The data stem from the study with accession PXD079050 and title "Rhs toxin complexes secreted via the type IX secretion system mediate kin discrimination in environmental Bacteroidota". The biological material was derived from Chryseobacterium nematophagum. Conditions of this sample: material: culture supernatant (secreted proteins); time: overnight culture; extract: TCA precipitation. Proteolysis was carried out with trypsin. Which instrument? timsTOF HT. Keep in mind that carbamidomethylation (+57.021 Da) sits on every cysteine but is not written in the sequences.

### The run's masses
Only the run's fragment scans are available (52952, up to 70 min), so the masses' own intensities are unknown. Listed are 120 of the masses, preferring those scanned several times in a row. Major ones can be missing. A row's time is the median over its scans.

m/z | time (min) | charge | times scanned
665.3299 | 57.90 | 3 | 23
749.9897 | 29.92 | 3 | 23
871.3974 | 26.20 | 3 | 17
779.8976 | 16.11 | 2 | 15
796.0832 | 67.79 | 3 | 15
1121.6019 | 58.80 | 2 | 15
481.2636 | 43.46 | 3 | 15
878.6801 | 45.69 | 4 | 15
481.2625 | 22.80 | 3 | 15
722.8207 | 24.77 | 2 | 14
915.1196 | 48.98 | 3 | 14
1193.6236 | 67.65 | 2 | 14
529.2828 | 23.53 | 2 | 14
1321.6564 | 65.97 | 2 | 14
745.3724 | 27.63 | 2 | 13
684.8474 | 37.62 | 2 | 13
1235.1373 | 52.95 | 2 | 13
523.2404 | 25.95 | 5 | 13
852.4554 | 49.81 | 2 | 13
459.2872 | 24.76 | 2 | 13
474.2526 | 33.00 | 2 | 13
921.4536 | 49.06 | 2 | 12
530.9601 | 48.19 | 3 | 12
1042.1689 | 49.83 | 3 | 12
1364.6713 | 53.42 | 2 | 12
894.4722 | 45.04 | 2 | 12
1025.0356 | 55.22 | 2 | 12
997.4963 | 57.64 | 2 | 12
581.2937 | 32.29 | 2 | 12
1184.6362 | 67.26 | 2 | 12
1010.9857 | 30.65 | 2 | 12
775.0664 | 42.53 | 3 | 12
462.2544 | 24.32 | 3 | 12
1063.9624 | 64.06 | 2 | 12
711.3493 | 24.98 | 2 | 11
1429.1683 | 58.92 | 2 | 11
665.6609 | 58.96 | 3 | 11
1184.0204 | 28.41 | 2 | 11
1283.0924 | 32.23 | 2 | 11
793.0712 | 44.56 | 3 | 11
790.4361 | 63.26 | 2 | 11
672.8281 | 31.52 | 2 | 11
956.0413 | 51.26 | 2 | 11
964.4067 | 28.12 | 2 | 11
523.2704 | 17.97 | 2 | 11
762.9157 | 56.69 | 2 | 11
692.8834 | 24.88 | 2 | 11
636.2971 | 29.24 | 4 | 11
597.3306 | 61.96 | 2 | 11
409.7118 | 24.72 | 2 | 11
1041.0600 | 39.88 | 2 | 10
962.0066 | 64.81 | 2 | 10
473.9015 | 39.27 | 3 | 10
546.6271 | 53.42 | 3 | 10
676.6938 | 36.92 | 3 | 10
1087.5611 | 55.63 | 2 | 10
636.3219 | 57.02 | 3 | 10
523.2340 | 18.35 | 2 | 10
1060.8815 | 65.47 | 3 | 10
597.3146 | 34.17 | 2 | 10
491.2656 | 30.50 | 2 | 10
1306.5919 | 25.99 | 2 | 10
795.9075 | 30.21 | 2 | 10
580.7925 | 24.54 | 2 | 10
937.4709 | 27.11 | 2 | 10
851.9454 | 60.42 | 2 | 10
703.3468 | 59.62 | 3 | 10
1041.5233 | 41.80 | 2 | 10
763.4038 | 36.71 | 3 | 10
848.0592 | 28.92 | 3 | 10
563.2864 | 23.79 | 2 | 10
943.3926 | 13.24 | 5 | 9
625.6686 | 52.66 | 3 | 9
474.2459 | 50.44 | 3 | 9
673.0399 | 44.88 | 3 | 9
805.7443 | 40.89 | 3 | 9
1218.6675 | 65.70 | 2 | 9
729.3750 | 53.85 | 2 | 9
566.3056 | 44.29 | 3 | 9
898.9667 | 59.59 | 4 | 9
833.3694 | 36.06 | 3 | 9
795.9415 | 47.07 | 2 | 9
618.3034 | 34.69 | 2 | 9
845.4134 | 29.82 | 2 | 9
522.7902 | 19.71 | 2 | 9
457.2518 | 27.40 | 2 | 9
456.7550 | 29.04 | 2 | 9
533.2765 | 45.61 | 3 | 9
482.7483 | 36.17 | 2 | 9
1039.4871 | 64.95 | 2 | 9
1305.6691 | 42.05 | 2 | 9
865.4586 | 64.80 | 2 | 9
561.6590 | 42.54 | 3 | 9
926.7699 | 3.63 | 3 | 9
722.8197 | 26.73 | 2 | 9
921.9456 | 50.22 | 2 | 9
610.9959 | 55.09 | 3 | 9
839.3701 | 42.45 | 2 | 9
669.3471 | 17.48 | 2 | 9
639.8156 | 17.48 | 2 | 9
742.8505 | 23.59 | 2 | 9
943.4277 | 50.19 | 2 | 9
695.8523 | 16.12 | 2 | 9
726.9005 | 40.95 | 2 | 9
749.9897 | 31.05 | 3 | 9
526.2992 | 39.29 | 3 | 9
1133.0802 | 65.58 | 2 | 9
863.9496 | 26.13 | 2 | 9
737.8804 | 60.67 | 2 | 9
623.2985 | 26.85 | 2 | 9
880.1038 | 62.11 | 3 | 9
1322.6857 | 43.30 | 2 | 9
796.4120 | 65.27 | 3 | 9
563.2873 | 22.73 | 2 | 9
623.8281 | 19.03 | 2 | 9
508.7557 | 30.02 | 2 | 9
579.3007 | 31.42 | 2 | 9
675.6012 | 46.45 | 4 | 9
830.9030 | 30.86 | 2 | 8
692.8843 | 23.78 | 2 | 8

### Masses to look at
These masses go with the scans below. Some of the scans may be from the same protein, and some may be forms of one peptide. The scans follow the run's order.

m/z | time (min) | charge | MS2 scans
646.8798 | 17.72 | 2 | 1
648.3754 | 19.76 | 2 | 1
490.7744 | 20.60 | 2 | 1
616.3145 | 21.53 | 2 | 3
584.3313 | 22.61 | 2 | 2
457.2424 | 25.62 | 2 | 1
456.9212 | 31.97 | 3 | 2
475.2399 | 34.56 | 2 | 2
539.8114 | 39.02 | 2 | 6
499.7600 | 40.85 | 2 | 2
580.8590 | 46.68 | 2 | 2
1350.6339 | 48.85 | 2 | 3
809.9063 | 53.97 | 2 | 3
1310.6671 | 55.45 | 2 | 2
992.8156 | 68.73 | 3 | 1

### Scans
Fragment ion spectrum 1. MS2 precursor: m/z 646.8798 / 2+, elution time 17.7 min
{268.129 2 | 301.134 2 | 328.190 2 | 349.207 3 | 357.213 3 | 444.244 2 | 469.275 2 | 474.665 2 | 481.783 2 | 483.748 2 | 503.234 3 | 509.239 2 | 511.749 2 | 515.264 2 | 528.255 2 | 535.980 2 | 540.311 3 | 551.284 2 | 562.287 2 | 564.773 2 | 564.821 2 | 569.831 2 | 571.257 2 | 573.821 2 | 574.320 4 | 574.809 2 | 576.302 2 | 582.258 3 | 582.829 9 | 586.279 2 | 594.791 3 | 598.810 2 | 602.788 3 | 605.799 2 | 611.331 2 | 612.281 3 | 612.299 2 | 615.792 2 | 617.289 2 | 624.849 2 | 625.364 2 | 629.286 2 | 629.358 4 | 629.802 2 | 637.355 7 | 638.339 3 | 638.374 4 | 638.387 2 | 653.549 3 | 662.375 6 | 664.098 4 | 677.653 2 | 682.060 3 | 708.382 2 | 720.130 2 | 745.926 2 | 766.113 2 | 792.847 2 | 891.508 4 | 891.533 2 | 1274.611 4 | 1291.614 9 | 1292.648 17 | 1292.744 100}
Proposed sequence: KSSVTKAELTTK (probable, 90%)
Source protein: Uncharacterized protein (D1632_12930, A0A3M7L6Z3)
Peak assignments: 349.21 y3, 564.82 b11-H2O^2, 573.82 b11^2, 574.32 y5-NH3, 582.83 y11^2, 638.37 prec-NH3^2, 662.38 y6, 891.51 y8, 1292.74 prec

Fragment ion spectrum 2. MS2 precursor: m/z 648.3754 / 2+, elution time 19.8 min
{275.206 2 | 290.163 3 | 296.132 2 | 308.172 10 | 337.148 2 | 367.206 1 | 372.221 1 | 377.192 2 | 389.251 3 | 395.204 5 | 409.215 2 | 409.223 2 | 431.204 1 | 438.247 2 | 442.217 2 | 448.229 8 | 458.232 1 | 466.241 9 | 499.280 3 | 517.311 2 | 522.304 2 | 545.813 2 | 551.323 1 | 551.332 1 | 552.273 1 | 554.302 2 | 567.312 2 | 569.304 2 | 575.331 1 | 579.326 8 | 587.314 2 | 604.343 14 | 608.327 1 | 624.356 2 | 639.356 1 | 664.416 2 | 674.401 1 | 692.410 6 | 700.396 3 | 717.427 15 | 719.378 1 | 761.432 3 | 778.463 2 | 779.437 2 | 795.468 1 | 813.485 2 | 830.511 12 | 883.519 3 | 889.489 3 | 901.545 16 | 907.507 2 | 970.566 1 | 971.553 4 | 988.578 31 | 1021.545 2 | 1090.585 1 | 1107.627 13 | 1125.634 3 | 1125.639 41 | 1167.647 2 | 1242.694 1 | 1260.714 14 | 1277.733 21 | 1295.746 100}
Proposed sequence: GLHSAIISQNKK (confident, 99%)
Source protein: Uncharacterized protein (D1632_12930, A0A3M7L6Z3)
Peak assignments: 275.21 y2, 290.16 b6^2, 308.17 b3, 367.21 a4, 372.22 y3-NH3, 377.19 b4-H2O, 389.25 y3, 395.20 b4, 409.22 internal LHSA, 438.25 a5, 448.23 b5-H2O, 466.24 b5, 517.31 y4, 551.33 a6, 579.33 b6, 587.31 y5-NH3, 604.34 y5, 664.42 a7, 674.40 b7-H2O, 692.41 b7, 700.40 y6-NH3, 717.43 y6, 761.43 b8-H2O, 779.44 b8, 813.49 y7-NH3, 830.51 y7, 889.49 b9-H2O, 901.55 y8, 907.51 b9, 970.57 y9-H2O, 971.55 y9-NH3, 988.58 y9, 1021.55 b10, 1107.63 y10-H2O, 1125.64 y10, 1295.75 prec

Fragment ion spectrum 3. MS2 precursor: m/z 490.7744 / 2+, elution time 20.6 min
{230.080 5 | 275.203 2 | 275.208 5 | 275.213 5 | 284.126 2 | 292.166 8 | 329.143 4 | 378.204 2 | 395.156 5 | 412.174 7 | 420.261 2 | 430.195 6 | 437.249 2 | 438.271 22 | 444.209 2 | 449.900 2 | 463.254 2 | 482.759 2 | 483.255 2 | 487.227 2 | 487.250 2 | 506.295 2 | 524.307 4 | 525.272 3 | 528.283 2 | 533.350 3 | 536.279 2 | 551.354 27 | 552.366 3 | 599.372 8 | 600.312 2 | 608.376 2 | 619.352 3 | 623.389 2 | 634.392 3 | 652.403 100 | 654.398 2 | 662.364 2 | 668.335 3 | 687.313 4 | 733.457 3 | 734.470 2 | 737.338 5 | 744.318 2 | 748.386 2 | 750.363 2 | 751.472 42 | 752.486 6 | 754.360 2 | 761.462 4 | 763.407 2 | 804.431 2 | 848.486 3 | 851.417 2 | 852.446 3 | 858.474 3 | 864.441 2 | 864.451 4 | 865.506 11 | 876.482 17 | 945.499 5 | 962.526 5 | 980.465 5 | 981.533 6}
Proposed sequence: DNVTIYKK (confident, 99%)
Source protein: Uncharacterized protein (D1632_12930, A0A3M7L6Z3)
Peak assignments: 230.08 b2, 275.21 y2, 292.17 internal YK, 329.14 b3, 378.20 internal TIY, 420.26 y3-H2O, 430.20 b4, 438.27 y3, 506.30 internal TIYK, 525.27 b5-H2O, 551.35 y4, 634.39 y5-H2O, 652.40 y5, 733.46 y6-H2O, 751.47 y6, 848.49 y7-NH3, 865.51 y7

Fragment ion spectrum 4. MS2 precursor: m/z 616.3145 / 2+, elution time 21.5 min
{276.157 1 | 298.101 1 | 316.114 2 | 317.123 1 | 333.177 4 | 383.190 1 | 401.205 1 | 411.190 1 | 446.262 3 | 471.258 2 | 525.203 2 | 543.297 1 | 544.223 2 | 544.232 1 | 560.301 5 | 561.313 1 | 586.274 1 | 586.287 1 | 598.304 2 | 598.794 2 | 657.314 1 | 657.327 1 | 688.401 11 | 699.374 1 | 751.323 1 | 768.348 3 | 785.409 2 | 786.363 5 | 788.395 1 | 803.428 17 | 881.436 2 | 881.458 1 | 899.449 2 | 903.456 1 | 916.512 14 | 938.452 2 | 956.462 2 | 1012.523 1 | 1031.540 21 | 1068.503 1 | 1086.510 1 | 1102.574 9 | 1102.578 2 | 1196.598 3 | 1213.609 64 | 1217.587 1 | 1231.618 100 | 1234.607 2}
Proposed sequence: EADLDKNIGEK (confident, 99%)
Source protein: starch synthase (D1631_15570, A0A3M7LAJ4)
Peak assignments: 276.16 y2, 298.10 b3-H2O, 316.11 b3, 333.18 y3, 411.19 b4-H2O, 446.26 y4, 471.26 internal LDKN, 544.22 b5, 560.30 y5, 688.40 y6, 768.35 b7-H2O, 785.41 y7-H2O, 786.36 b7, 803.43 y7, 881.44 b8-H2O, 899.45 b8, 916.51 y8, 938.45 b9-H2O, 956.46 b9, 1031.54 y9, 1102.57 y10, 1231.62 prec

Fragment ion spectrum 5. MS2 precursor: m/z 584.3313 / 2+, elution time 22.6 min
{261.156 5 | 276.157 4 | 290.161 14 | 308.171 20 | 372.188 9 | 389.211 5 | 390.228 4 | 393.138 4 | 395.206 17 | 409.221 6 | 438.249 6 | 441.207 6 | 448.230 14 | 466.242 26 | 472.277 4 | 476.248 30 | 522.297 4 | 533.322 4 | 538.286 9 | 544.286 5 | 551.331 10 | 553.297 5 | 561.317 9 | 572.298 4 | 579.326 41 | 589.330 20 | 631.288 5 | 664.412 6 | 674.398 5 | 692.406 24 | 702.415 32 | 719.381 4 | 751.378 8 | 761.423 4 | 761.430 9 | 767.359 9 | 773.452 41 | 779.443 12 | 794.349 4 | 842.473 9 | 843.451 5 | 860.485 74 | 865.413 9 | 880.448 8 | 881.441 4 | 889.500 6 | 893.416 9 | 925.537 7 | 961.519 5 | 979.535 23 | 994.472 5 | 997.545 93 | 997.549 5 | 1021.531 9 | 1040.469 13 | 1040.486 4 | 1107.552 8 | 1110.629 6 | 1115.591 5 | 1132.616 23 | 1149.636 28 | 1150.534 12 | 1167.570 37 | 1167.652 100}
Relative to scan 2, this peptide measures about 128.09 Da lighter. The peaks in common include that scan's b3, b4, b5, b6, b7, b8 and b10. Moved by the same mass: scan 2's y3 to 261.16 (y2 here), y5 to 476.25 (y4 here), y6 to 589.33 (y5 here), y7 to 702.42 (y6 here), y8 to 773.45 (y7 here).
Proposed sequence: GLHSAIISQNK (confident, 99%)
Source protein: Uncharacterized protein (D1632_12930, A0A3M7L6Z3)
Peak assignments: 261.16 y2, 308.17 b3, 372.19 y3-NH3, 389.21 y3, 390.23 b8^2, 395.21 b4, 409.22 internal LHSA, 438.25 a5, 448.23 b5-H2O, 466.24 b5, 476.25 y4, 551.33 a6, 561.32 b6-H2O, 572.30 y5-NH3, 579.33 b6, 589.33 y5, 664.41 a7, 674.40 b7-H2O, 692.41 b7, 702.42 y6, 761.43 b8-H2O, 773.45 y7, 779.44 b8, 842.47 y8-H2O, 843.45 y8-NH3, 860.49 y8, 889.50 b9-H2O, 979.54 y9-H2O, 997.55 y9, 1021.53 b10, 1110.63 y10, 1167.65 prec

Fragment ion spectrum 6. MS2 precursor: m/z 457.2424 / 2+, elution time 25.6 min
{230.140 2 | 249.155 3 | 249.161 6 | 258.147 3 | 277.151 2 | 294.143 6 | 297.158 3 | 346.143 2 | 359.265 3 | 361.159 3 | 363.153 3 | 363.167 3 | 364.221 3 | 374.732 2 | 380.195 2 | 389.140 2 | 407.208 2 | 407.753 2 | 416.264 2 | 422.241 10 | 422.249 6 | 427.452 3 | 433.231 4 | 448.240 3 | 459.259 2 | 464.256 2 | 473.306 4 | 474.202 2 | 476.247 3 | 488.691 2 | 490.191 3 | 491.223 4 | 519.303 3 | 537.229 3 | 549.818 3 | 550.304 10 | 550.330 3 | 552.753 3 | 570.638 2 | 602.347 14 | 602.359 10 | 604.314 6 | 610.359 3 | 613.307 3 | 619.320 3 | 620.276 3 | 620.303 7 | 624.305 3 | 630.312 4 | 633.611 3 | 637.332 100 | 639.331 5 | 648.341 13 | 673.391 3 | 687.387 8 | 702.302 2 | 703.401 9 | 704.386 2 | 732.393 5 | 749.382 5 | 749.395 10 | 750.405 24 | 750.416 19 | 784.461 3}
Proposed sequence: YLSQFQK (confident, 98%)
Source protein: Uncharacterized protein (D1632_12930, A0A3M7L6Z3)
Peak assignments: 249.16 a2, 258.15 y2-NH3, 363.17 internal SQF, 422.24 y3, 448.24 prec-H2O^2, 491.22 internal SQFQ, 550.30 y4, 619.32 y5-H2O, 620.30 y5-NH3, 637.33 y5, 750.42 y6

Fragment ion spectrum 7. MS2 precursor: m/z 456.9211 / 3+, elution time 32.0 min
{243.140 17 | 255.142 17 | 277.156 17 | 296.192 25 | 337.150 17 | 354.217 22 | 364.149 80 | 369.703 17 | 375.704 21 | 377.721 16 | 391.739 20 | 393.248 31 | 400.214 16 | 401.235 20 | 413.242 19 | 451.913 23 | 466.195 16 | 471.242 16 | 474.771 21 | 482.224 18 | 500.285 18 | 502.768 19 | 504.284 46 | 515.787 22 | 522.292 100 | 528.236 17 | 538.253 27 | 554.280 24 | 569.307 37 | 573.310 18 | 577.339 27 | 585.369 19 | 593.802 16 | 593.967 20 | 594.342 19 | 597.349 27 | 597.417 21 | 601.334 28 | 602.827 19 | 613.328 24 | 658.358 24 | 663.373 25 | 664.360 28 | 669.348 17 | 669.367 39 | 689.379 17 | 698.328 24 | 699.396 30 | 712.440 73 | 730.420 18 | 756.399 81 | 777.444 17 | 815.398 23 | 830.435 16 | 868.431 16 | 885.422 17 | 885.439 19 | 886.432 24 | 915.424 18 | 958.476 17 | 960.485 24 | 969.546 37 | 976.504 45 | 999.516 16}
Proposed sequence: KNKIESFEVFK (confident, 98%)
Source protein: Uncharacterized protein (D1632_12930, A0A3M7L6Z3)
Peak assignments: 277.16 y2-NH3, 354.22 b3-NH3, 364.15 internal ESF, 393.25 y3, 504.28 y4-H2O, 522.29 y4, 602.83 b10-H2O^2, 669.37 y5, 756.40 y6, 830.44 b7-NH3, 885.44 y7, 976.50 b8

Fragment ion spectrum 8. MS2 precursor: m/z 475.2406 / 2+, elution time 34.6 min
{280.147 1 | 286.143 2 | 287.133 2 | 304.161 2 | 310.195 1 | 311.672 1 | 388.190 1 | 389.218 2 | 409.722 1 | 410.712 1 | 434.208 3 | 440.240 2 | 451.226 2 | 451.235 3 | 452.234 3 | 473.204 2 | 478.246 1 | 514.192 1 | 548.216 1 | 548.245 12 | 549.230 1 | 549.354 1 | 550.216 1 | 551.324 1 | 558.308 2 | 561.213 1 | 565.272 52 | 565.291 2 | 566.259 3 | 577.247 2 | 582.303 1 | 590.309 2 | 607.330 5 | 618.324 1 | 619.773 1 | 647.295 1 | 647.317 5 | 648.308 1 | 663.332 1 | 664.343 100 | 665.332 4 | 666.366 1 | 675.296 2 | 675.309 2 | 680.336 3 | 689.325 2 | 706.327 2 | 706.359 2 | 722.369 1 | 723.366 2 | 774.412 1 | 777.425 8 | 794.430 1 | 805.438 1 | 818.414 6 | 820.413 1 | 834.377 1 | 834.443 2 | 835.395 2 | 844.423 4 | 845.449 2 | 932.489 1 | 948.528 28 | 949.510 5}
Proposed sequence: DGIVNFER (confident, 99%)
Source protein: Uncharacterized protein (D1632_12930, A0A3M7L6Z3)
Peak assignments: 286.14 b3, 287.13 y2-NH3, 304.16 y2, 389.22 y6^2, 434.21 y3-NH3, 451.23 y3, 548.25 y4-NH3, 565.27 y4, 647.32 y5-NH3, 664.34 y5, 777.43 y6, 834.44 y7

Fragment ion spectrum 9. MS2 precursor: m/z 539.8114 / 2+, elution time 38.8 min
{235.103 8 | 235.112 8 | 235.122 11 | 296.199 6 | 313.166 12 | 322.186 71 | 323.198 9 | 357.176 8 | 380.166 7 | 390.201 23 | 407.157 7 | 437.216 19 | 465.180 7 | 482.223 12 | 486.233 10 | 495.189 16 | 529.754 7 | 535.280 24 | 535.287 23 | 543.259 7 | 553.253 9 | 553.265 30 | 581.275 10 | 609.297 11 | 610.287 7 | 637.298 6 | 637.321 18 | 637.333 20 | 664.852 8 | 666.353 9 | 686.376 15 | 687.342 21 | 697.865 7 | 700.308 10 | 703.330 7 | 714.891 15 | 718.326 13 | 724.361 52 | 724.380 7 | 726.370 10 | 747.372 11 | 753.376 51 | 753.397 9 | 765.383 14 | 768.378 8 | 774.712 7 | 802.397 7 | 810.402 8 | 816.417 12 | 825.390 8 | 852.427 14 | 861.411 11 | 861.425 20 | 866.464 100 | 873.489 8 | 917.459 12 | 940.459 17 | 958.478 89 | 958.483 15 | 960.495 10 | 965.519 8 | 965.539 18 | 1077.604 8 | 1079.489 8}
Proposed sequence: IVLSLYNEK (confident, 99%)
Source protein: starch synthase (D1631_15570, A0A3M7LAJ4)
Peak assignments: 390.20 y3, 407.16 internal YNE, 553.27 y4, 666.35 y5, 753.38 y6, 866.46 y7, 965.54 y8

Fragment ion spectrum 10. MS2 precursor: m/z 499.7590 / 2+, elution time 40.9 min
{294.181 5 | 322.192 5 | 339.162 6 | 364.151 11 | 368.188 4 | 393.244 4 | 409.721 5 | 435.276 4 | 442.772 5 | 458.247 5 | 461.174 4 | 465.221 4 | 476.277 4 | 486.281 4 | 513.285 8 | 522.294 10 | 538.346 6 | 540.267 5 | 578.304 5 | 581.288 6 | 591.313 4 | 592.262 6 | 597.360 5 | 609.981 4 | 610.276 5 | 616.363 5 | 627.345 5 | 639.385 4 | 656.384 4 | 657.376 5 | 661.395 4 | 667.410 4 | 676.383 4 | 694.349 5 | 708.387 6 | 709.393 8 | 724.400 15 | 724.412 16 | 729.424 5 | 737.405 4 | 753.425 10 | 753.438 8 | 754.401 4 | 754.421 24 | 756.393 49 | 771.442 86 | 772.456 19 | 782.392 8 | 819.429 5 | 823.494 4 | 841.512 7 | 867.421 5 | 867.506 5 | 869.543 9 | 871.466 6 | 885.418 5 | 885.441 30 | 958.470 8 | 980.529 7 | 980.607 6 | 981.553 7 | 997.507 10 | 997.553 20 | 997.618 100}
Relative to scan 7, the neutral mass is about 370.24 Da lighter. The peaks in common include scan 7's y3, y4, y6 and y7.
Proposed sequence: IESFEVFK (probable, 90%)
Source protein: Uncharacterized protein (D1632_12930, A0A3M7L6Z3)
Peak assignments: 294.18 y2, 393.24 y3, 522.29 y4, 756.39 y6, 867.42 y7-H2O, 885.44 y7

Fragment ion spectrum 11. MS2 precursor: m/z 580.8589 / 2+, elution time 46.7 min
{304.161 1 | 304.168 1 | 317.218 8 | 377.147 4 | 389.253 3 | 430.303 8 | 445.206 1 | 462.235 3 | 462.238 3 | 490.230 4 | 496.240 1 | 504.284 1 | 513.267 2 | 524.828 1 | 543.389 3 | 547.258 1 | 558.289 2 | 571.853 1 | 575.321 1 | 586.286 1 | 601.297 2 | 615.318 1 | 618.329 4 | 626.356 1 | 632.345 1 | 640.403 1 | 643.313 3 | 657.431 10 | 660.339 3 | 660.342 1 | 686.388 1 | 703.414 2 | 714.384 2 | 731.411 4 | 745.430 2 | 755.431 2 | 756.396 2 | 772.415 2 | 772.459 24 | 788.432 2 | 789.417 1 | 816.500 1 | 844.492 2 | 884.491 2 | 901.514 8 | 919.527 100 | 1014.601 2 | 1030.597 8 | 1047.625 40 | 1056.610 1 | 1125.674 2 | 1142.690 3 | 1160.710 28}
Proposed sequence: LKFDNILGLK (confident, 99%)
Source protein: starch synthase (D1631_15570, A0A3M7LAJ4)
Peak assignments: 317.22 y3, 377.15 internal FDN, 389.25 b3, 430.30 y4, 490.23 internal FDNI, 504.28 b4, 543.39 y5, 571.85 prec-H2O^2, 601.30 b5-NH3, 618.33 b5, 640.40 y6-NH3, 657.43 y6, 703.41 a6, 714.38 b6-NH3, 731.41 b6, 755.43 y7-NH3, 772.46 y7, 816.50 a7, 844.49 b7, 884.49 b8-NH3, 901.51 b8, 919.53 y8, 1014.60 b9, 1030.60 y9-NH3, 1047.63 y9, 1160.71 prec

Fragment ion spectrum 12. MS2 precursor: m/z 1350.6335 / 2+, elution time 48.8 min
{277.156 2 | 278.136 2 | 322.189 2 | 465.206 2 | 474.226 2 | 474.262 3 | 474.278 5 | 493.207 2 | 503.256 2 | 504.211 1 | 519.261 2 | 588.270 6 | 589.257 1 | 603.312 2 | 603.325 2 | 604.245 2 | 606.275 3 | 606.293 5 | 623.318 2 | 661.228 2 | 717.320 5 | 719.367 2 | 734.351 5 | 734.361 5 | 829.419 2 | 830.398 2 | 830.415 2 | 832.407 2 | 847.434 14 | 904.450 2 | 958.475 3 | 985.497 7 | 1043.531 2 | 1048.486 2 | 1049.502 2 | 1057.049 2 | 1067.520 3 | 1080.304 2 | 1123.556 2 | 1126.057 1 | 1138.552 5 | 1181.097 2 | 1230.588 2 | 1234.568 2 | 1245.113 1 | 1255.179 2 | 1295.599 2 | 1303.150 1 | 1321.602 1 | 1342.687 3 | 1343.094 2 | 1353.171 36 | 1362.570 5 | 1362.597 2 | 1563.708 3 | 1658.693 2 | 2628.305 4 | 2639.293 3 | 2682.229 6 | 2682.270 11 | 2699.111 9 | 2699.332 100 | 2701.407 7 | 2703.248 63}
Proposed sequence: SQNYLQIGYASICCGPPSTEPVMK (probable, 90%)
Source protein: Uncharacterized protein (D1632_12930, A0A3M7L6Z3)
Peak assignments: 474.28 y4, 493.21 b4, 588.27 b5-H2O, 589.26 b5-NH3, 603.31 y5, 606.29 b5, 717.32 b6-NH3, 734.35 b6, 829.42 b7-H2O, 830.40 b7-NH3, 847.43 b7, 904.45 b8, 985.50 y9, 1049.50 b9-H2O, 1067.52 b9, 1138.55 b10, 1234.57 y22-NH3^2, 1362.60 y12

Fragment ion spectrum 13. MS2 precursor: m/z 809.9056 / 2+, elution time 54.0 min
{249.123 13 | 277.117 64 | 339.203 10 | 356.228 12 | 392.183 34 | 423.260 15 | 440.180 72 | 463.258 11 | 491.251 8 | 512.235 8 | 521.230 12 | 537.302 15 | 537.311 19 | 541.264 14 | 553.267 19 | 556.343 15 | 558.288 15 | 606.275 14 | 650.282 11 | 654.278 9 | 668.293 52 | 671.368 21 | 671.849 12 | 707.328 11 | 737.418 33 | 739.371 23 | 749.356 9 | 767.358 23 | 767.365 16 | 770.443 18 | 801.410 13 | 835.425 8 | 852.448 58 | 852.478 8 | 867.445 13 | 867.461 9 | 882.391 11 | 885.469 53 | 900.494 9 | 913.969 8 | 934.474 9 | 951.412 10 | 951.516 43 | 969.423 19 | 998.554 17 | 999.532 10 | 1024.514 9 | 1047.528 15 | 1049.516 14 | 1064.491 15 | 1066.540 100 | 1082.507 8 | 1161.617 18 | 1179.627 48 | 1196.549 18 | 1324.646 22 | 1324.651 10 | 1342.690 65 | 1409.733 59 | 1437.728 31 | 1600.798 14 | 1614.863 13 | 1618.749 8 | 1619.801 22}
Proposed sequence: FEYLDVDSINKLY (confident, 99%)
Source protein: starch synthase (D1631_15570, A0A3M7LAJ4)
Peak assignments: 249.12 a2, 277.12 b2, 356.23 internal INK, 392.18 internal YLD, 423.26 y3, 440.18 b3, 491.25 internal YLDV, 537.30 y4, 553.27 b4, 650.28 b5-H2O, 668.29 b5, 671.85 y11^2, 737.42 y6, 739.37 a6, 749.36 b6-H2O, 767.36 b6, 835.43 y7-NH3, 852.45 y7, 882.39 b7, 951.41 b8-H2O, 951.52 y8, 969.42 b8, 1049.52 y9-NH3, 1064.49 b9-H2O, 1066.54 y9, 1082.51 b9, 1161.62 y10-H2O, 1179.63 y10, 1196.55 b10, 1324.65 b11, 1342.69 y11, 1409.73 a12, 1437.73 b12

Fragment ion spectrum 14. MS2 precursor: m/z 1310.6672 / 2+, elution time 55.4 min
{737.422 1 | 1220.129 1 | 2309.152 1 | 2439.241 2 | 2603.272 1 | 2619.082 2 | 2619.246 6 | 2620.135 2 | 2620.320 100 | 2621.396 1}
Proposed sequence: AFIETNTPKFEYLDVDSINKLY (possible, 60%); alternatively another sequence or form (possible, 40%)
Source protein: starch synthase (D1631_15570, A0A3M7LAJ4), if the peptide is right
Peak assignments: 737.42 y6, 1220.13 b21^2, 2309.15 b20-NH3, 2439.24 b21, 2620.32 prec

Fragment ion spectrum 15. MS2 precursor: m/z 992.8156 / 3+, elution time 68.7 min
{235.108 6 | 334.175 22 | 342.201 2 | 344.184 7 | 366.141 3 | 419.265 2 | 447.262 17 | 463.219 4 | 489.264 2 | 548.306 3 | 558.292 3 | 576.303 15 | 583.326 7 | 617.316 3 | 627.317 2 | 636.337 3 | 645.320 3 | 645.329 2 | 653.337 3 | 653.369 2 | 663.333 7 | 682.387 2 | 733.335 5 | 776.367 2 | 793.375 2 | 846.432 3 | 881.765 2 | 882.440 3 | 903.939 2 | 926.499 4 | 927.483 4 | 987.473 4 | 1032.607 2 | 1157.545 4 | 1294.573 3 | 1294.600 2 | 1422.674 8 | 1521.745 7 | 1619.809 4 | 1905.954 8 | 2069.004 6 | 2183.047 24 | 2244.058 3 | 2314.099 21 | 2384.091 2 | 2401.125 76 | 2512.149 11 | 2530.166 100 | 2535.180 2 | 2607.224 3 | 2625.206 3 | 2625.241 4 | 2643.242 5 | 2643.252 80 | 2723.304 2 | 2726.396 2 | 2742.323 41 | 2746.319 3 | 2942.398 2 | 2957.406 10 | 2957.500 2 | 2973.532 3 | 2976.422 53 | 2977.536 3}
Proposed sequence: SFVIESMNYVDAVVKGDEFLDEDLNK (confident, 99%)
Source protein: starch synthase (D1631_15570, A0A3M7LAJ4)
Peak assignments: 235.11 b2, 334.18 b3, 342.20 internal VIE, 419.27 a4, 447.26 b4, 489.26 y4, 548.31 a5, 558.29 b5-H2O, 576.30 b5, 645.32 b6-H2O, 663.33 b6, 733.34 y6, 776.37 b7-H2O, 846.43 y7, 903.94 y16^2, 1157.55 y20^2, 1294.57 y11, 1422.67 y12, 1521.75 y13, 1905.95 y17, 2069.00 y18, 2183.05 y19, 2244.06 b20, 2314.10 y20, 2384.09 y21-NH3, 2401.13 y21, 2512.15 y22-H2O, 2530.17 y22, 2625.24 y23-H2O, 2643.25 y23, 2742.32 y24, 2976.42 prec

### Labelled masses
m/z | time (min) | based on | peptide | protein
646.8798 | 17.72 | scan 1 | KSSVTKAELTTK | Uncharacterized protein (A0A3M7L6Z3)
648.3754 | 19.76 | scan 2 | GLHSAIISQNKK | Uncharacterized protein (A0A3M7L6Z3)
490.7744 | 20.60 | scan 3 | DNVTIYKK | Uncharacterized protein (A0A3M7L6Z3)
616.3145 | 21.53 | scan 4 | EADLDKNIGEK | starch synthase (A0A3M7LAJ4)
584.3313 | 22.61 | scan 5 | GLHSAIISQNK | Uncharacterized protein (A0A3M7L6Z3)
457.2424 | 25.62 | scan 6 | YLSQFQK | Uncharacterized protein (A0A3M7L6Z3)
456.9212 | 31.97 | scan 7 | KNKIESFEVFK | Uncharacterized protein (A0A3M7L6Z3)
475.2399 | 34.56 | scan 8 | DGIVNFER | Uncharacterized protein (A0A3M7L6Z3)
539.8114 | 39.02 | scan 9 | IVLSLYNEK | starch synthase (A0A3M7LAJ4)
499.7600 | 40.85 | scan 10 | IESFEVFK | Uncharacterized protein (A0A3M7L6Z3)
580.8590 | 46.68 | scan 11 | LKFDNILGLK | starch synthase (A0A3M7LAJ4)
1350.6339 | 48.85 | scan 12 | SQNYLQIGYASICCGPPSTEPVMK | Uncharacterized protein (A0A3M7L6Z3)
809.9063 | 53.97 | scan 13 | FEYLDVDSINKLY | starch synthase (A0A3M7LAJ4)
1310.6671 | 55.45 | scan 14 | AFIETNTPKFEYLDVDSINKLY (uncertain) | starch synthase (A0A3M7LAJ4), if the peptide is right
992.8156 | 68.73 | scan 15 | SFVIESMNYVDAVVKGDEFLDEDLNK | starch synthase (A0A3M7LAJ4)

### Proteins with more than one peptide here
- Scans 1, 2, 3, 5, 6, 7, 8, 10 and 12: 9 peptides of Uncharacterized protein (D1632_12930, A0A3M7L6Z3). These scans cover residues 21-62, 92-103 and 109-136 of its 136 residues.
- Scans 4, 9, 11, 13 and 15: 5 peptides of starch synthase (D1631_15570, A0A3M7LAJ4). These scans cover residues 171-200, 209-234 and 244-256 of its 256 residues. Scan 14 may belong here too.